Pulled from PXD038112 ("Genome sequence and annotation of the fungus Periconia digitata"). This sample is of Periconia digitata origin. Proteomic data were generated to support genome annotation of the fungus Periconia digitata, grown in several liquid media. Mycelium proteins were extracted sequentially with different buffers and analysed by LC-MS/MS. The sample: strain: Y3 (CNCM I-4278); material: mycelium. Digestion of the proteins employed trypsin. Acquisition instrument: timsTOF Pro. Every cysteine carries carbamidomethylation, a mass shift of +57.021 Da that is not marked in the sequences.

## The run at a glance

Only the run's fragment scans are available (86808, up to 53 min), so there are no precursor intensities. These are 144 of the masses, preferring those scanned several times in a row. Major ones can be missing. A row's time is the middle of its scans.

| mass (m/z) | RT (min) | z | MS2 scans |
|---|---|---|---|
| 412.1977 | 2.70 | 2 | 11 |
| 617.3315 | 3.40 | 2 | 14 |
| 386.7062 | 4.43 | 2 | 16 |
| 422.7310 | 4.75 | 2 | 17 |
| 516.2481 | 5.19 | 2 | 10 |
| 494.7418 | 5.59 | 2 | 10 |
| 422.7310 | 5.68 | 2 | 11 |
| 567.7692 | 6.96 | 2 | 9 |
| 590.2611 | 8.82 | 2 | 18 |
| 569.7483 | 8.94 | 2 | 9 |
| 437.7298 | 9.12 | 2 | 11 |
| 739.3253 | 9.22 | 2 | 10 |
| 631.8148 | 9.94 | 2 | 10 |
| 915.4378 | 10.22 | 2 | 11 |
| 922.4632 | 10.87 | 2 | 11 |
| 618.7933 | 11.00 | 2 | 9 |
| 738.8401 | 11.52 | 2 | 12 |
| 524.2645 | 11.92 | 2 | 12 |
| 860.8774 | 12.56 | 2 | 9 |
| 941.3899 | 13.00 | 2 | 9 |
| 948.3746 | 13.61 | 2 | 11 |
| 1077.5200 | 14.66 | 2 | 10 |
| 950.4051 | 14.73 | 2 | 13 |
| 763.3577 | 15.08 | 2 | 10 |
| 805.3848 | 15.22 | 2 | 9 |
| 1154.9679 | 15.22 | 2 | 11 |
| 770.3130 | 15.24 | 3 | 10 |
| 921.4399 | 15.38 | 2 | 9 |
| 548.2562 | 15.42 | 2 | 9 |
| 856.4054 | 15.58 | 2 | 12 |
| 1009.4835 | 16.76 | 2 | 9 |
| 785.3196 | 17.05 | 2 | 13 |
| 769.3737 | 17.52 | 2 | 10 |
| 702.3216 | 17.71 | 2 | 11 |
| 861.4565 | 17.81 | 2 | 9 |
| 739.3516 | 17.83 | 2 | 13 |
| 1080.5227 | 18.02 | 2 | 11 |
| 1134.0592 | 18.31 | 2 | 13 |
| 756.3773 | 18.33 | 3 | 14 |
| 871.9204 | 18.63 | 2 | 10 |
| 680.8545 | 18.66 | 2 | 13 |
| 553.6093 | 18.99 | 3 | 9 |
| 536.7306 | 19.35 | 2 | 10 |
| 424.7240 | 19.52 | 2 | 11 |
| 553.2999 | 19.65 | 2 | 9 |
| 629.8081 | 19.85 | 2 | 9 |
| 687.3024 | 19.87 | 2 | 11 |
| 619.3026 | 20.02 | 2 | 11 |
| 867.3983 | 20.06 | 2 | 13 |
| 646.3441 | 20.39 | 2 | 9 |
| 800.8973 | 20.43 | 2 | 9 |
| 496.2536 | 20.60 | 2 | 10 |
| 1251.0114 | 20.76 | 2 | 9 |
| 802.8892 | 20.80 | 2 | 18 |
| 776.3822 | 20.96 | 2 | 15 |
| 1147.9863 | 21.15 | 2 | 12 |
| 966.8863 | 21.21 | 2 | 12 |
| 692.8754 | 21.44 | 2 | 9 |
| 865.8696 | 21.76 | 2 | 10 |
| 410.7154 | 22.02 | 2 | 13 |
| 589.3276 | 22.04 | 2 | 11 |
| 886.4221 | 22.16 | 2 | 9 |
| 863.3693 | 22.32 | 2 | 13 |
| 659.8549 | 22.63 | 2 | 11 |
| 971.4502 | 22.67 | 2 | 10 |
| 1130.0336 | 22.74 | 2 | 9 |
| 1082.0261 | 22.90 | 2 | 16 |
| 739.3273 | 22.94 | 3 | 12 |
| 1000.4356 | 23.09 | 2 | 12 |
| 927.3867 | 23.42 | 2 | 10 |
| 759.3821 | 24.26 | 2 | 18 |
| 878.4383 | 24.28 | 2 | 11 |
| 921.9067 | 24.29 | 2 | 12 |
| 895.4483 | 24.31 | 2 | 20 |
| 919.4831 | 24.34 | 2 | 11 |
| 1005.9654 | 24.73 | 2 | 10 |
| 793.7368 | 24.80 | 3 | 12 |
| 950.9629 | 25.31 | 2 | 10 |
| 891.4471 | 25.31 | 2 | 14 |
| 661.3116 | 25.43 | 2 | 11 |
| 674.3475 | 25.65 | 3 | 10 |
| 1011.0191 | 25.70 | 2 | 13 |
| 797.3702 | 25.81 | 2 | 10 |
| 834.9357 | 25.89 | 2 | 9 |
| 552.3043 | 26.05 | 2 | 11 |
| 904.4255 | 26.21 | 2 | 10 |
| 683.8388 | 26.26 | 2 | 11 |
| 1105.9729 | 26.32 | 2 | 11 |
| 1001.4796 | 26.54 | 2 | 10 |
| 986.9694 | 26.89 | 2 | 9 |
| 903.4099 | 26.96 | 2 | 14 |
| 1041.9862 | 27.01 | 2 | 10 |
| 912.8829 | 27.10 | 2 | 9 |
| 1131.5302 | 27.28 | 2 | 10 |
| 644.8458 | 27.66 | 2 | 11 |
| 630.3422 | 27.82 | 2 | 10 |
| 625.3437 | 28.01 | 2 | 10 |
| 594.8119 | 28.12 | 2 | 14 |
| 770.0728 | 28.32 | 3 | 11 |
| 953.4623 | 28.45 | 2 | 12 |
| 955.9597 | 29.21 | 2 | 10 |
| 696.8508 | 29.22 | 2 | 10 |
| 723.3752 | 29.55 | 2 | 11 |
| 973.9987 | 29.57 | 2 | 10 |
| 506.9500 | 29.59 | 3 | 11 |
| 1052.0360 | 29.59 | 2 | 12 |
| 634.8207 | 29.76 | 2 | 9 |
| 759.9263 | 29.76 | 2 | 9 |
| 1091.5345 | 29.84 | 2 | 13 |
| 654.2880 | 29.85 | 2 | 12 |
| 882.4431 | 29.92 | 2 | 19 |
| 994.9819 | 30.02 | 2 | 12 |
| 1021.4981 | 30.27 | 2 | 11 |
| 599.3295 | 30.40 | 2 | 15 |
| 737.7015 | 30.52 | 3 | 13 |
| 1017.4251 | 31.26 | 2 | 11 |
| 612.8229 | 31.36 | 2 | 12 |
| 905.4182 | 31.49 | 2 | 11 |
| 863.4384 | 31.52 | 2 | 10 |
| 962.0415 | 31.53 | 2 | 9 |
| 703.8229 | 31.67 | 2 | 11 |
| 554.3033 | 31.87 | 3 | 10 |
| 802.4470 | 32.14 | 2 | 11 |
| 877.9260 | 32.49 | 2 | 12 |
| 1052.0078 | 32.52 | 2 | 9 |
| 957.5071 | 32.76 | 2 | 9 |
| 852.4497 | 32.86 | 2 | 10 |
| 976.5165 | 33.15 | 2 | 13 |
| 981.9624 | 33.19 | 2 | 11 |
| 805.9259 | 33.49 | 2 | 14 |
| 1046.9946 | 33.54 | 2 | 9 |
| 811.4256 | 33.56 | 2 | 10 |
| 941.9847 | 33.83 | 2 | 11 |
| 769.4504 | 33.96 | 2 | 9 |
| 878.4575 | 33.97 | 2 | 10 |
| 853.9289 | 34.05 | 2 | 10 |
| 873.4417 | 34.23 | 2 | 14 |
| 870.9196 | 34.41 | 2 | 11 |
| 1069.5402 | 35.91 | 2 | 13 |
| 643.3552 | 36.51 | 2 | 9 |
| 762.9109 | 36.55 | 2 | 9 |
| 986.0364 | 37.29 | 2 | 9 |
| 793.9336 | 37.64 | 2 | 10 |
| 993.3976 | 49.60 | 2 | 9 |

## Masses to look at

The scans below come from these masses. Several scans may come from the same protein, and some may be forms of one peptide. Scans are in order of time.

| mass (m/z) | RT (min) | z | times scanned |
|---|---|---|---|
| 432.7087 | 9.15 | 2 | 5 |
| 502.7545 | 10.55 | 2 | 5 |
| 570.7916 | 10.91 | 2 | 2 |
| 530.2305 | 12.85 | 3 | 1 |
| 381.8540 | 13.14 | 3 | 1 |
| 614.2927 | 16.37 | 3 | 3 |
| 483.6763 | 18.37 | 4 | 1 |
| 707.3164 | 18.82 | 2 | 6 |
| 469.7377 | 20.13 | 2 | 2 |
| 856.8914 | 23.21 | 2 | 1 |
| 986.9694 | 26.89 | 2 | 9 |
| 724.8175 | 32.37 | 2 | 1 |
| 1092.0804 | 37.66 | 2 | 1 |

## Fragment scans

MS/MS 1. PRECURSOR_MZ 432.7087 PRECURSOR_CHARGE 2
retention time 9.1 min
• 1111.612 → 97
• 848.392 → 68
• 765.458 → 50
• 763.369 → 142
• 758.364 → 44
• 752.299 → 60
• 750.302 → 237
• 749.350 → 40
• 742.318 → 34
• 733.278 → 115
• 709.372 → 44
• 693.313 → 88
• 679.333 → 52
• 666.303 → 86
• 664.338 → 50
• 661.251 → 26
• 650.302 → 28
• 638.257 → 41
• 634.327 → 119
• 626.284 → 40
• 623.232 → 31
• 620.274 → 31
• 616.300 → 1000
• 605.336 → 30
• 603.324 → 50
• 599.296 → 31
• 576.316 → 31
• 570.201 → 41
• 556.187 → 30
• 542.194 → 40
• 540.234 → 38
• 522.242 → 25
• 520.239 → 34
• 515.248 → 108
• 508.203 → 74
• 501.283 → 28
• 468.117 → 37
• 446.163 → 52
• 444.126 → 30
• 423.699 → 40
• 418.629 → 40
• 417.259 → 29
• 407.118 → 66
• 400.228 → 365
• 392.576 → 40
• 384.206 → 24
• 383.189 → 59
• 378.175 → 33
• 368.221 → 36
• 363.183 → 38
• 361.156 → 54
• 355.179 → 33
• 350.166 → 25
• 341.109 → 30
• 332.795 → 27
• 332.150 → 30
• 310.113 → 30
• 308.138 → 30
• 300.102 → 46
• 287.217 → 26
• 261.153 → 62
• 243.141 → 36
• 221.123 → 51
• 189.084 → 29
Interpreted peaks:
| m/z | ion |
|---|---|
| 400.228 | y3 +PQR |
| 515.248 | y4 +D |
| 616.300 | y5 +T |
| 763.369 | y6 +F |
| 350.166 | b3 +TFT |
| 221.123 | a2 |
| 423.699 | precursor-18^2 |
Plausible peptides: {"TFTDPQR": "90%"}

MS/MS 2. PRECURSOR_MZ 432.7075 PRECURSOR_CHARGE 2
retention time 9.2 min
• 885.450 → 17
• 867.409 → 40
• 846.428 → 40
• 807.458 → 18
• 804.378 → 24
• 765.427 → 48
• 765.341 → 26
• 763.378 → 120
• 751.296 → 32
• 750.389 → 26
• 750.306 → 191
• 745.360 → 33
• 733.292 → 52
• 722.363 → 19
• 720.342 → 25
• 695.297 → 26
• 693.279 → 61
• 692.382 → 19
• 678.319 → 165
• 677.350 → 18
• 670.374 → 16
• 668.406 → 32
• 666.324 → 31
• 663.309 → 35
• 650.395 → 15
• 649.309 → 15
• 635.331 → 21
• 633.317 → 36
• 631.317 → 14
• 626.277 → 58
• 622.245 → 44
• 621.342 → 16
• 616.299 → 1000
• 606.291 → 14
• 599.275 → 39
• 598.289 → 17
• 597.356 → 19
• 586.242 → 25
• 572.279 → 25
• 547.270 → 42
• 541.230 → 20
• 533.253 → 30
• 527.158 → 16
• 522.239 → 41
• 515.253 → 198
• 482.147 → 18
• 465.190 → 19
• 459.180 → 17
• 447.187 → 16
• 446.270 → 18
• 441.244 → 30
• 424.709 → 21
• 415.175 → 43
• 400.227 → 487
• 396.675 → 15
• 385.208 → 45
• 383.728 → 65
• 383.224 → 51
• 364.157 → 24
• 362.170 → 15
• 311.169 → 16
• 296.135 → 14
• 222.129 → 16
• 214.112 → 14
Same precursor as scan 1 and at about the same time. Shared peaks include scan 1's y3, y4 and y5.
Interpreted peaks:
| m/z | ion |
|---|---|
| 400.227 | y3 +PQR |
| 515.253 | y4 +D |
| 616.299 | y5 +T |
| 465.190 | b4 |
| 598.289 | y5-18 |
| 599.275 | y5-17 |
| 745.360 | y6-18 |
| 447.187 | b4-18 |
Plausible peptides: {"TFTDPQR": "99%"}

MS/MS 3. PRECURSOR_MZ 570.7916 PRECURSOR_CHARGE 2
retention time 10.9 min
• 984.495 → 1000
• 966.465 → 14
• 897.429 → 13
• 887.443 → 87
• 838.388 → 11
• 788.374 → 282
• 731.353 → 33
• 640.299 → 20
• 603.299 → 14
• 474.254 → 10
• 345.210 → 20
Interpreted peaks:
| m/z | ion |
|---|---|
| 345.210 | y3 +PTK |
| 474.254 | y4 +E |
| 603.299 | y5 +E |
| 731.353 | y6 +Q |
| 788.374 | y7 +G |
| 887.443 | y8 +V |
| 984.495 | y9 +P |
Plausible peptides: {"GVPVGQEEPTK": "99%"}

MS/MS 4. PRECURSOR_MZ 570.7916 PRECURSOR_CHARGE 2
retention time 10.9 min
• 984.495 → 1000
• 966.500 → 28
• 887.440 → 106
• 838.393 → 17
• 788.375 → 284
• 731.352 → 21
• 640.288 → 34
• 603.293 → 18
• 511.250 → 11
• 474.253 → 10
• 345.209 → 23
Same precursor as scan 3 and at about the same time. Recurring here: scan 3's y3, y4, y5, y6, y7, y8 and y9.
Interpreted peaks:
| m/z | ion |
|---|---|
| 345.209 | y3 +PTK |
| 474.253 | y4 +E |
| 603.293 | y5 +E |
| 731.352 | y6 +Q |
| 788.375 | y7 +G |
| 887.440 | y8 +V |
| 984.495 | y9 +P |
| 511.250 | int(PVGQE) |
| 640.288 | int(PVGQEE) |
Plausible peptides: {"GVPVGQEEPTK": "99%"}

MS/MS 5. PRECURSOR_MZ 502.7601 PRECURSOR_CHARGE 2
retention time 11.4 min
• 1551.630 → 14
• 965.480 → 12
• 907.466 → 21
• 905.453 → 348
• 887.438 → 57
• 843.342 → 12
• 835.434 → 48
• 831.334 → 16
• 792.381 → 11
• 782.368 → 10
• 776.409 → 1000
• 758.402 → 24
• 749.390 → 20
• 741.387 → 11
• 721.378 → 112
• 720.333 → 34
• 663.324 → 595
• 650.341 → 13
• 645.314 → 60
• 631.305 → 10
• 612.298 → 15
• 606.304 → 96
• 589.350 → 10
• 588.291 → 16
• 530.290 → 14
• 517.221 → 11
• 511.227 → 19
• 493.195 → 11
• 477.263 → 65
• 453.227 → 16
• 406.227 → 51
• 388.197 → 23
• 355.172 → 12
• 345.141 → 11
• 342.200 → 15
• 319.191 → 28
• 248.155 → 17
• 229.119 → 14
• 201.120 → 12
Interpreted peaks:
| m/z | ion |
|---|---|
| 406.227 | y4 |
| 477.263 | y5 +A |
| 606.304 | y6 +E |
| 663.324 | y7 +G |
| 776.409 | y8 +L |
| 905.453 | y9 +E |
| 453.227 | y9^2 |
| 229.119 | b2 +VE |
| 342.200 | b3 +L |
| 588.291 | y6-18 |
| 645.314 | y7-18 |
| 758.402 | y8-18 |
| 887.438 | y9-18 |
| 201.120 | a2 |
Plausible peptides: {"VELGEASATK": "99%"}

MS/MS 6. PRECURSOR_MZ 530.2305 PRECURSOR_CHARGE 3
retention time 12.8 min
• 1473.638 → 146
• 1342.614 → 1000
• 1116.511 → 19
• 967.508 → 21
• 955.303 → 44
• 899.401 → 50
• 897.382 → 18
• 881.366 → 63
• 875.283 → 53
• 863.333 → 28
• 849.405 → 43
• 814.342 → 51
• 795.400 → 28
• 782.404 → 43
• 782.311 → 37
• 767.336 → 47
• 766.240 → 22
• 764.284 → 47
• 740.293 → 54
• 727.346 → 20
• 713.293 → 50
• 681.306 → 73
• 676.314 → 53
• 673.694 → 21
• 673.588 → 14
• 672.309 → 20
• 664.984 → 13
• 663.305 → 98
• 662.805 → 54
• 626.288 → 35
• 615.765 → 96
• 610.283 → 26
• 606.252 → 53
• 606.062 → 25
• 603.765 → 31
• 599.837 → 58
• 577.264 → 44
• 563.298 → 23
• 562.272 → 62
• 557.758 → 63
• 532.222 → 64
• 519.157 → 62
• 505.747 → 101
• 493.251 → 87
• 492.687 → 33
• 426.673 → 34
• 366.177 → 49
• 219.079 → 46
Interpreted peaks: none
Plausible peptides: unknown

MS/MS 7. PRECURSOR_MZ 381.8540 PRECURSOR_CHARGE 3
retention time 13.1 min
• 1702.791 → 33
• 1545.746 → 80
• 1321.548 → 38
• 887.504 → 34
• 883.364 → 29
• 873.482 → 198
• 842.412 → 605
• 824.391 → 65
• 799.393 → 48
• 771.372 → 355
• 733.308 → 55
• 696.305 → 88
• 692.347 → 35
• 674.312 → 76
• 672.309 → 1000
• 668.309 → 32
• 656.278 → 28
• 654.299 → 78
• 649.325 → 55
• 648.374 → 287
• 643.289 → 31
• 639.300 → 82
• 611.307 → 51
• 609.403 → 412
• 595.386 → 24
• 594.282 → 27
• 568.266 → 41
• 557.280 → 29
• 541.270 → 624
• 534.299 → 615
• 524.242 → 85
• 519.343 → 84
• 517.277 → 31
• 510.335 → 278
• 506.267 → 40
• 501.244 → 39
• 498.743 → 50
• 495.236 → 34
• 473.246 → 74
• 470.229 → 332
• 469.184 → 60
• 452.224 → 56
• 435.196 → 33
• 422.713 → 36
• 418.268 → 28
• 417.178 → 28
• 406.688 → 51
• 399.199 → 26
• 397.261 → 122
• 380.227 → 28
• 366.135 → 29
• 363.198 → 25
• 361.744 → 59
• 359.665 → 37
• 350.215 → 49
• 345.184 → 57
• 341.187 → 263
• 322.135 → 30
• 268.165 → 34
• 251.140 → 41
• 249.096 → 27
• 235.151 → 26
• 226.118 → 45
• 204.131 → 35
Interpreted peaks:
| m/z | ion |
|---|---|
| 204.131 | y2 +GK |
| 341.187 | y3 +H |
| 470.229 | y4 +E |
| 541.270 | y5 +A |
| 672.309 | y6 +M |
| 771.372 | y7 +V |
| 842.412 | y8 +A |
| 498.743 | y10^2 +GP |
| 674.312 | b7 |
| 452.224 | y4-18 |
| 524.242 | y5-17 |
| 654.299 | y6-18 |
| 824.391 | y8-18 |
| 399.199 | int(PAVM) |
Plausible peptides: {"FGPAVMAEHGK": "99%"}

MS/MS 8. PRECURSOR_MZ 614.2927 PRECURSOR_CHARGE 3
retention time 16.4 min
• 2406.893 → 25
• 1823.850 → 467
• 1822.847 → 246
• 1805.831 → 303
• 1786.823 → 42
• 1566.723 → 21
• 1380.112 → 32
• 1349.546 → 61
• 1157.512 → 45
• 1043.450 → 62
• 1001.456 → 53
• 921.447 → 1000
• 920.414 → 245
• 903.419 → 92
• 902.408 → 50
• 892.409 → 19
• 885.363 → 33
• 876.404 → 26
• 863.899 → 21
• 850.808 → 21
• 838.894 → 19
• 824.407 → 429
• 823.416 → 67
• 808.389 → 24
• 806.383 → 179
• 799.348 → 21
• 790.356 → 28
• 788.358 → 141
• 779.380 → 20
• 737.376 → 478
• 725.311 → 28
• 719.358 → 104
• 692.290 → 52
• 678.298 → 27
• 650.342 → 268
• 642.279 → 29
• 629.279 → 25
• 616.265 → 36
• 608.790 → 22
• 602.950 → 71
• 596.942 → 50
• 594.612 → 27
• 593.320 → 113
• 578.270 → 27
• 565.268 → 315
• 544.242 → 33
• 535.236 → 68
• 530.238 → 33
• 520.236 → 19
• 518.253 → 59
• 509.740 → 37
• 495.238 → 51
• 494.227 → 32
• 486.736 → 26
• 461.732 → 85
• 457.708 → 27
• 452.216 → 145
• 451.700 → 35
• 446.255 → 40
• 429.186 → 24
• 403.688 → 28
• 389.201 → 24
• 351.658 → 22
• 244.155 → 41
Interpreted peaks:
| m/z | ion |
|---|---|
| 446.255 | y4 |
| 593.320 | y5 +F |
| 650.342 | y6 +G |
| 737.376 | y7 +S |
| 824.407 | y8 +S |
| 921.447 | y9 +P |
| 518.253 | y10^2 +N |
| 494.227 | b4 |
| 565.268 | b5 +A |
| 806.383 | b8 +PGS |
| 403.688 | b8^2 |
| 920.414 | b9 +N |
| 799.348 | b16^2 |
| 719.358 | y7-18 |
| 509.740 | y10-17^2 |
| 351.658 | b7-17^2 |
| 788.358 | b8-18 |
| 902.408 | b9-18 |
| 451.700 | b9-18^2 |
| 544.242 | b11-17^2 |
| 616.265 | b13-17^2 |
| 790.356 | b16-18^2 |
Plausible peptides: {"DIQHAPGSNPSSGFTTPK": "99%"}

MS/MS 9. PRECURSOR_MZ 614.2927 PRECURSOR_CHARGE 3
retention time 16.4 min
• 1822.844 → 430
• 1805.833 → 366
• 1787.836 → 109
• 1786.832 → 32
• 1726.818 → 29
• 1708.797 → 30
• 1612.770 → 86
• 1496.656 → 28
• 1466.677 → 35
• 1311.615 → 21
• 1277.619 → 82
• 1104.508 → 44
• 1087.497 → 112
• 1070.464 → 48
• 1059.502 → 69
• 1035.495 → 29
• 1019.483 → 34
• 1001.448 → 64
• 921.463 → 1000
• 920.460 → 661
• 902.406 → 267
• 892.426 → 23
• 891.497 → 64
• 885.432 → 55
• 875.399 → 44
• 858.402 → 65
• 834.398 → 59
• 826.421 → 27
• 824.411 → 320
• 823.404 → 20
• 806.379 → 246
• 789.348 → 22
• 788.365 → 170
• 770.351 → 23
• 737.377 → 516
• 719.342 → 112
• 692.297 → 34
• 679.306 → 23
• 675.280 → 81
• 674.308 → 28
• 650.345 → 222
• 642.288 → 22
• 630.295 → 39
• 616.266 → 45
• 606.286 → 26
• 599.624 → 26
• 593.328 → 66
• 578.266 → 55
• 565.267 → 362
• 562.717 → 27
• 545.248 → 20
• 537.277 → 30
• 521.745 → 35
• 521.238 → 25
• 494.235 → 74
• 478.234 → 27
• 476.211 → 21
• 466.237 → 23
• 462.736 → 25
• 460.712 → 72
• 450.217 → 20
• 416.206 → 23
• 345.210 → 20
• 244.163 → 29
Same precursor as scan 8 and at about the same time. The peaks in common include that scan's b4, b5, b8, y5, y6, y7, y8 and y9.
Interpreted peaks:
| m/z | ion |
|---|---|
| 244.163 | y2 +PK |
| 345.210 | y3 +T |
| 593.328 | y5 +FT |
| 650.345 | y6 +G |
| 737.377 | y7 +S |
| 824.411 | y8 +S |
| 921.463 | y9 +P |
| 1035.495 | y10 +N |
| 1612.770 | y16 |
| 494.235 | b4 |
| 565.267 | b5 +A |
| 719.342 | b7 +PG |
| 806.379 | b8 +S |
| 460.712 | b9^2 +N |
| 1104.508 | b11 +PS |
| 1496.656 | b15 |
| 630.295 | y13-17^2 |
| 1466.677 | y15-18 |
| 1708.797 | y17-17 |
| 788.365 | b8-18 |
| 789.348 | b8-17 |
| 902.406 | b9-18 |
| 1087.497 | b11-17 |
| 616.266 | b13-17^2 |
| 466.237 | a4 |
| 537.277 | a5 |
| 476.211 | int(PSSGF) |
Plausible peptides: {"DIQHAPGSNPSSGFTTPK": "99%"}

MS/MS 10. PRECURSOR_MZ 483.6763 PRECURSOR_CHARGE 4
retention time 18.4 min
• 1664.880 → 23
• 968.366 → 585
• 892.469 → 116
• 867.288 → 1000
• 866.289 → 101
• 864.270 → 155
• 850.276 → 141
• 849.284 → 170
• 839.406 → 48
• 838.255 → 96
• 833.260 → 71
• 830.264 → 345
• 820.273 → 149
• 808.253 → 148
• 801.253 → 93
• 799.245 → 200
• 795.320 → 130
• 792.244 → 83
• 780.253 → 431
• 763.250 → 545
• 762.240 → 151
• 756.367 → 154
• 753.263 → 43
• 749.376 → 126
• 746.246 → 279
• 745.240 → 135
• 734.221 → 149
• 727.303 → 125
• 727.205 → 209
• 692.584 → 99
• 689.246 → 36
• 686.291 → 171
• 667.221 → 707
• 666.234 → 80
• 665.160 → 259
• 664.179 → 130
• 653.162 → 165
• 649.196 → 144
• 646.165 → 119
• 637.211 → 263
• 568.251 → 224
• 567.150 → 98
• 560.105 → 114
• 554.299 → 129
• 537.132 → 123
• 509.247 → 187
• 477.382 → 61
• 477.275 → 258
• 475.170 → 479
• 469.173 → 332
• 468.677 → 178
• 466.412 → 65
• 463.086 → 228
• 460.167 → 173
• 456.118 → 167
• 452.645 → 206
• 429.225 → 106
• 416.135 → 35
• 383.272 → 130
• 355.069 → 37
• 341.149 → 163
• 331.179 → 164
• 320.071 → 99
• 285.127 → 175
Interpreted peaks: none
Plausible peptides: no peptide assigned

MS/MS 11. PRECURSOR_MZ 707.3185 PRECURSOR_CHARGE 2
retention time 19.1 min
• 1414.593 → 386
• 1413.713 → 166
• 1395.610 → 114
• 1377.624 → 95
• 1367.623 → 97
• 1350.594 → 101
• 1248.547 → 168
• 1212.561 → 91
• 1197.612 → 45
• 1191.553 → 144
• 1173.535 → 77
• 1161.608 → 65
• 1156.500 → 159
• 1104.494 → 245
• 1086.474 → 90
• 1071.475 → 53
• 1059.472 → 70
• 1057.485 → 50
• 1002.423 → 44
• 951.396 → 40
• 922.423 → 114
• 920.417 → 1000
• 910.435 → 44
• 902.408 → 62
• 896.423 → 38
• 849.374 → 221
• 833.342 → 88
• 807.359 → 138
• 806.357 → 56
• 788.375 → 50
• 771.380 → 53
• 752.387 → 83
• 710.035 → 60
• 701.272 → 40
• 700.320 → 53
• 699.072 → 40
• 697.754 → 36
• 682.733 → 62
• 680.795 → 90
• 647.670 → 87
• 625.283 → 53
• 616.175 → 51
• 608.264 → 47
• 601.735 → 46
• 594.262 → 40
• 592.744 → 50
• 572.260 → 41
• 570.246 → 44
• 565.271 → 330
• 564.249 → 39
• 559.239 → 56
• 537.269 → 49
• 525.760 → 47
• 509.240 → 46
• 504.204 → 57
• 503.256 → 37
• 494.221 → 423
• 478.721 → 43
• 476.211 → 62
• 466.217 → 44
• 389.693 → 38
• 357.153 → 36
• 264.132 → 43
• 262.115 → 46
Against scan 8, this peptide measures about 427.23 Da lighter. Recurring here: that scan's b5 and b9. Moved by the same mass: scan 8's y9 to 494.221 (y5 here).
Interpreted peaks:
| m/z | ion |
|---|---|
| 494.221 | y5 |
| 608.264 | y6 +N |
| 849.374 | y9 +PGS |
| 1057.485 | y11 +HA |
| 565.271 | b5 |
| 920.417 | b9 |
| 509.240 | b10^2 +P |
| 1104.494 | b11 +S |
| 1191.553 | b12 +S |
| 1248.547 | b13 +G |
| 476.211 | y5-18 |
| 788.375 | b8-18 |
| 902.408 | b9-18 |
| 1173.535 | b12-18 |
Plausible peptides: {"DIQHAPGSNPSSGF": "60%", "DIQAHPGSNPSSGF": "35%"}

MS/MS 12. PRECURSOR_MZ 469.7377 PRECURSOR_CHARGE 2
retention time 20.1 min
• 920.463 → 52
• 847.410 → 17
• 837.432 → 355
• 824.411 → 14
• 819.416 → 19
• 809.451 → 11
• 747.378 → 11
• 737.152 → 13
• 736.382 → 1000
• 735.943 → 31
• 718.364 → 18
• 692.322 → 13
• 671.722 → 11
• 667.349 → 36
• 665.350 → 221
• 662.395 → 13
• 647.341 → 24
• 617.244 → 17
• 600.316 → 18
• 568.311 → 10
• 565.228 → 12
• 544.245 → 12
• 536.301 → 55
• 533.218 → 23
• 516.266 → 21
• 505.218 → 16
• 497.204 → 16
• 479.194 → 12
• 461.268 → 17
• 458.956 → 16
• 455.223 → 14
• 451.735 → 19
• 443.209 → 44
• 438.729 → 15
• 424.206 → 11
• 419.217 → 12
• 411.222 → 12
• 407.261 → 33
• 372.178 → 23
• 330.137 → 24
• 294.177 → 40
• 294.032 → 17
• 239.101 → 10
Interpreted peaks:
| m/z | ion |
|---|---|
| 294.177 | y2 +FK |
| 407.261 | y3 +L |
| 536.301 | y4 +E |
| 665.350 | y5 +E |
| 736.382 | y6 +A |
| 837.432 | y7 +T |
| 419.217 | y7^2 |
| 647.341 | y5-18 |
| 718.364 | y6-18 |
| 819.416 | y7-18 |
| 443.209 | int(AEEL) |
Plausible peptides: {"TTAEELFK": "99%"}

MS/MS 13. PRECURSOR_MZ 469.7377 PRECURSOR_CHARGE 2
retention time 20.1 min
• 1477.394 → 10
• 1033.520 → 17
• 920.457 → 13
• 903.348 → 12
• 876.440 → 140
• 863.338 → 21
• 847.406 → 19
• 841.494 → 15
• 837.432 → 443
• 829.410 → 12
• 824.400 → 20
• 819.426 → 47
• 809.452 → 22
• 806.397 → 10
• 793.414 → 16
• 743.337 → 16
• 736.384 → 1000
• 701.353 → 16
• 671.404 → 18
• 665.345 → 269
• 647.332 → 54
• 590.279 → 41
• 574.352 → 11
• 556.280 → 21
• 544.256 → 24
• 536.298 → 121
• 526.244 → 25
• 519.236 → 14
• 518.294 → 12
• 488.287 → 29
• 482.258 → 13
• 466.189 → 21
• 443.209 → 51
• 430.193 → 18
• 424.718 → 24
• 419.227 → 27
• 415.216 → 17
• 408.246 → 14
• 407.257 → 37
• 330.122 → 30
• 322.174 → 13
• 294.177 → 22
The same precursor as scan 12 and at about the same time. Recurring here: scan 12's y2, y3, y4, y5, y6, y7 and y7^2.
Interpreted peaks:
| m/z | ion |
|---|---|
| 294.177 | y2 +FK |
| 407.257 | y3 +L |
| 536.298 | y4 +E |
| 665.345 | y5 +E |
| 736.384 | y6 +A |
| 837.432 | y7 +T |
| 419.227 | y7^2 |
| 518.294 | y4-18 |
| 647.332 | y5-18 |
| 819.426 | y7-18 |
| 443.209 | int(AEEL) |
Plausible peptides: {"TTAEELFK": "99%"}

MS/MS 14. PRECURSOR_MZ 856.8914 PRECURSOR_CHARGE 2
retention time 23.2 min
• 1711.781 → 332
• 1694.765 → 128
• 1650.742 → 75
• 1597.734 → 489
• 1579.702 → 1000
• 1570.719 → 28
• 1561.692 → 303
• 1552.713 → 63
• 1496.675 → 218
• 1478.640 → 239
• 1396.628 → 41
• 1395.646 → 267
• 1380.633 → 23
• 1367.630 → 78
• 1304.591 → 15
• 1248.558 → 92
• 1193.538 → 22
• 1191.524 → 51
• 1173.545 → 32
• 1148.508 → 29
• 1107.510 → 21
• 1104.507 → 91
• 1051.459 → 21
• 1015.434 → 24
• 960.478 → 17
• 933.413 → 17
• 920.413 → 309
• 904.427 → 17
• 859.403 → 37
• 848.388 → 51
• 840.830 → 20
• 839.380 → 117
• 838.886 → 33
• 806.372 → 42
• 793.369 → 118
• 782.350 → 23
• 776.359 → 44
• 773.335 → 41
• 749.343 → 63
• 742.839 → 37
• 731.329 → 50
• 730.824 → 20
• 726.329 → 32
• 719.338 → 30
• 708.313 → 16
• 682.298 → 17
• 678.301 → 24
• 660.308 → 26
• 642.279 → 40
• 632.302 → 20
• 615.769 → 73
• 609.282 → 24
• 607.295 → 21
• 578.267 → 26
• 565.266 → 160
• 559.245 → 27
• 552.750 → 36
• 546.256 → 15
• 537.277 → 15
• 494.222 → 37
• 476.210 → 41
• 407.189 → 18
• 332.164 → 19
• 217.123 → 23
Relative to scan 8, this peptide measures about 128.09 Da lighter. Recurring here: scan 8's b4, b5, b8 and b9. Shifted by that mass: that scan's y7 to 609.282 (y6 here), y9 to 793.369 (y8 here).
Interpreted peaks:
| m/z | ion |
|---|---|
| 609.282 | y6 |
| 793.369 | y8 +PS |
| 1051.459 | y11 +GSN |
| 1148.508 | y12 +P |
| 742.839 | y15^2 +QHA |
| 494.222 | b4 |
| 565.266 | b5 +A |
| 719.338 | b7 +PG |
| 806.372 | b8 +S |
| 920.413 | b9 +N |
| 1104.507 | b11 +PS |
| 552.750 | b11^2 |
| 1191.524 | b12 +S |
| 1248.558 | b13 +G |
| 1395.646 | b14 +F |
| 1496.675 | b15 +T |
| 1597.734 | b16 +T |
| 678.301 | y7-18 |
| 615.769 | b13-18^2 |
| 1478.640 | b15-18 |
| 1579.702 | b16-18 |
| 537.277 | a5 |
| 1367.630 | a14 |
| 848.388 | precursor-17^2 |
| 407.189 | int(GFTT) |
| 476.210 | int(PSSGF) |
Plausible peptides: {"DIQHAPGSNPSSGFTTP": "99%"}

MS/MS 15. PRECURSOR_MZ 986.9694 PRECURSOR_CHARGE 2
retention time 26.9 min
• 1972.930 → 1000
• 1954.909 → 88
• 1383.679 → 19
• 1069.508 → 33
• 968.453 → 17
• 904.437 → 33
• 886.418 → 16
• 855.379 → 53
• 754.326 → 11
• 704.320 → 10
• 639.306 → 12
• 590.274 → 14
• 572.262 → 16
Interpreted peaks:
| m/z | ion |
|---|---|
| 639.306 | y5 |
| 754.326 | y6 +D |
| 855.379 | y7 +T |
| 968.453 | y8 +I |
| 1069.508 | y9 +T |
| 1383.679 | y12 +NTV |
| 590.274 | b7 |
| 704.320 | b8 +N |
| 904.437 | b10 +TV |
| 572.262 | b7-18 |
| 886.418 | b10-18 |
| 1972.930 | precursor |
Plausible peptides: {"TGTGSSVNTVTITDSTEFR": "90%"}

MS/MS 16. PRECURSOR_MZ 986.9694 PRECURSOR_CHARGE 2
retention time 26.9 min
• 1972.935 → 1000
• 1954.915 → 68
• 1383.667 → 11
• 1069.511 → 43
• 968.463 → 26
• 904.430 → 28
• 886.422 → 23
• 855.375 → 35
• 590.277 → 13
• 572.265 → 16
The same precursor as scan 15 and at about the same time. Recurring here: scan 15's b7, b10, y7, y8, y9 and y12.
Interpreted peaks:
| m/z | ion |
|---|---|
| 855.375 | y7 |
| 968.463 | y8 +I |
| 1069.511 | y9 +T |
| 1383.667 | y12 +NTV |
| 590.277 | b7 |
| 904.430 | b10 +NTV |
| 572.265 | b7-18 |
| 886.422 | b10-18 |
| 1972.935 | precursor |
Plausible peptides: {"TGTGSSVNTVTITDSTEFR": "60%", "anything else": "40%"}

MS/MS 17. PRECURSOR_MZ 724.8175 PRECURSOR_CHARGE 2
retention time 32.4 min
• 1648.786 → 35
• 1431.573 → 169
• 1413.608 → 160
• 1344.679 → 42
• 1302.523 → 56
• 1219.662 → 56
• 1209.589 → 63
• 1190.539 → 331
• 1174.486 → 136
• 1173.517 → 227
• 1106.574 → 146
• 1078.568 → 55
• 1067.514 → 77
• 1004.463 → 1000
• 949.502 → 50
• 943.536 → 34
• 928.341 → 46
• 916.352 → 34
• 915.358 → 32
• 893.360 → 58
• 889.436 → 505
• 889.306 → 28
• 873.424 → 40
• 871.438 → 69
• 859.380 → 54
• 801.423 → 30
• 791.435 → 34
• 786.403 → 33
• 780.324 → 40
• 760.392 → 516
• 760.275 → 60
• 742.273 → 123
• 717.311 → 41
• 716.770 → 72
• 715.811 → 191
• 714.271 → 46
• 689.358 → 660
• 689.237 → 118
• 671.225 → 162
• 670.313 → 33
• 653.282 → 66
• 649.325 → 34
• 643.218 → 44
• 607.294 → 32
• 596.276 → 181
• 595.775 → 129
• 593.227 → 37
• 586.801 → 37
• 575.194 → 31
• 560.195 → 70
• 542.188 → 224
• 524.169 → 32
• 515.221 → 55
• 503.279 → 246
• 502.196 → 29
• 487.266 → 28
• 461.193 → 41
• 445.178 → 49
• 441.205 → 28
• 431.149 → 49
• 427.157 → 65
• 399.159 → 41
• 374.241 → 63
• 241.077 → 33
Interpreted peaks:
| m/z | ion |
|---|---|
| 374.241 | y3 +NIK |
| 503.279 | y4 +E |
| 689.358 | y5 +W |
| 760.392 | y6 +A |
| 889.436 | y7 +E |
| 1004.463 | y8 +D |
| 1190.539 | y9 +W |
| 595.775 | y9^2 |
| 560.195 | b4 |
| 689.237 | b5 +E |
| 760.275 | b6 +A |
| 1302.523 | b10 |
| 1173.517 | y9-17 |
| 427.157 | b3-18 |
| 542.188 | b4-18 |
| 671.225 | b5-18 |
| 928.341 | b7-18 |
| 715.811 | precursor-18^2 |
| 596.276 | y9^2 iso1 |
Plausible peptides: {"EEWDEAWENIK": "99%"}

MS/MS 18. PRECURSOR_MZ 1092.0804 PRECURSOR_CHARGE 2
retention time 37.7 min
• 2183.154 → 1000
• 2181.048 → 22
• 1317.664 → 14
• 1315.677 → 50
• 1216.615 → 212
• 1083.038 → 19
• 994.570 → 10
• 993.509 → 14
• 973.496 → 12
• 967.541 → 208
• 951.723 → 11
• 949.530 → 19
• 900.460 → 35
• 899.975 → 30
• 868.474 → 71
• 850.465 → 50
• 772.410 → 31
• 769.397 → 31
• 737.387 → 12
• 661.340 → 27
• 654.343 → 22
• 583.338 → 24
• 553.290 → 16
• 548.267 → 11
Interpreted peaks:
| m/z | ion |
|---|---|
| 772.410 | y7 |
| 1216.615 | y11 |
| 1315.677 | y12 +V |
| 899.975 | y17^2 |
| 553.290 | b6 |
| 654.343 | b7 +T |
| 868.474 | b9 +TL |
| 967.541 | b10 +V |
| 737.387 | b8-18 |
| 850.465 | b9-18 |
| 949.530 | b10-18 |
| 2183.154 | precursor |
| 583.338 | int(PATTLV) |
Plausible peptides: {"VVDAPATTLVPFAEPLTQDAK": "90%"}

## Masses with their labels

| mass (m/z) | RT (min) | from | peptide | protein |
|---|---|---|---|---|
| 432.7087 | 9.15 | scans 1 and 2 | TFTDPQR | Activator of Hsp90 ATPase AHSA1-like N-terminal domain-containing protein (A0A9W4XG41) |
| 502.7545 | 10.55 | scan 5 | VELGEASATK | Ribosomal protein eL8/eL30/eS12/Gadd45 domain-containing protein (A0A9W4U5Y4) |
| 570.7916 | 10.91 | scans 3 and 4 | GVPVGQEEPTK | Activator of Hsp90 ATPase AHSA1-like N-terminal domain-containing protein (A0A9W4XG41) |
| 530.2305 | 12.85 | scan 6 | unassigned | - |
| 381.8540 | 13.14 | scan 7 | FGPAVMAEHGK | Activator of Hsp90 ATPase AHSA1-like N-terminal domain-containing protein (A0A9W4XG41) |
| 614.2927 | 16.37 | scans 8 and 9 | DIQHAPGSNPSSGFTTPK | Activator of Hsp90 ATPase AHSA1-like N-terminal domain-containing protein (A0A9W4XG41) |
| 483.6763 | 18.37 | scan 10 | unassigned | - |
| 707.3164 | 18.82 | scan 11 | DIQHAPGSNPSSGF (uncertain) | Activator of Hsp90 ATPase AHSA1-like N-terminal domain-containing protein (A0A9W4XG41), if the peptide is right |
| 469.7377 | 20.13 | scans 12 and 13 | TTAEELFK | Activator of Hsp90 ATPase AHSA1-like N-terminal domain-containing protein (A0A9W4XG41) |
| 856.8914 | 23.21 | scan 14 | DIQHAPGSNPSSGFTTP | Activator of Hsp90 ATPase AHSA1-like N-terminal domain-containing protein (A0A9W4XG41) |
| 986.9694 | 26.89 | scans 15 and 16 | TGTGSSVNTVTITDSTEFR | Activator of Hsp90 ATPase AHSA1-like N-terminal domain-containing protein (A0A9W4XG41) |
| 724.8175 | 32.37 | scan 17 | EEWDEAWENIK | Ribosomal protein eL8/eL30/eS12/Gadd45 domain-containing protein (A0A9W4U5Y4) |
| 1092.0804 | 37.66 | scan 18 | VVDAPATTLVPFAEPLTQDAK | Ribosomal protein eL8/eL30/eS12/Gadd45 domain-containing protein (A0A9W4U5Y4) |

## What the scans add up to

- Scans 1, 2, 3, 4, 7, 8, 9, 12, 13, 14 and 15: 7 peptides of Activator of Hsp90 ATPase AHSA1-like N-terminal domain-containing protein (PDIGIT_LOCUS3480, A0A9W4XG41). These scans cover residues 136-164, 185-218 and 297-307 of its 328 residues. Scans 11 and 16 may belong here too.
- Scans 5, 17 and 18: 3 peptides of Ribosomal protein eL8/eL30/eS12/Gadd45 domain-containing protein (PDIGIT_LOCUS2956, A0A9W4U5Y4). These scans cover residues 66-86, 168-177 and 202-212 of its 224 residues.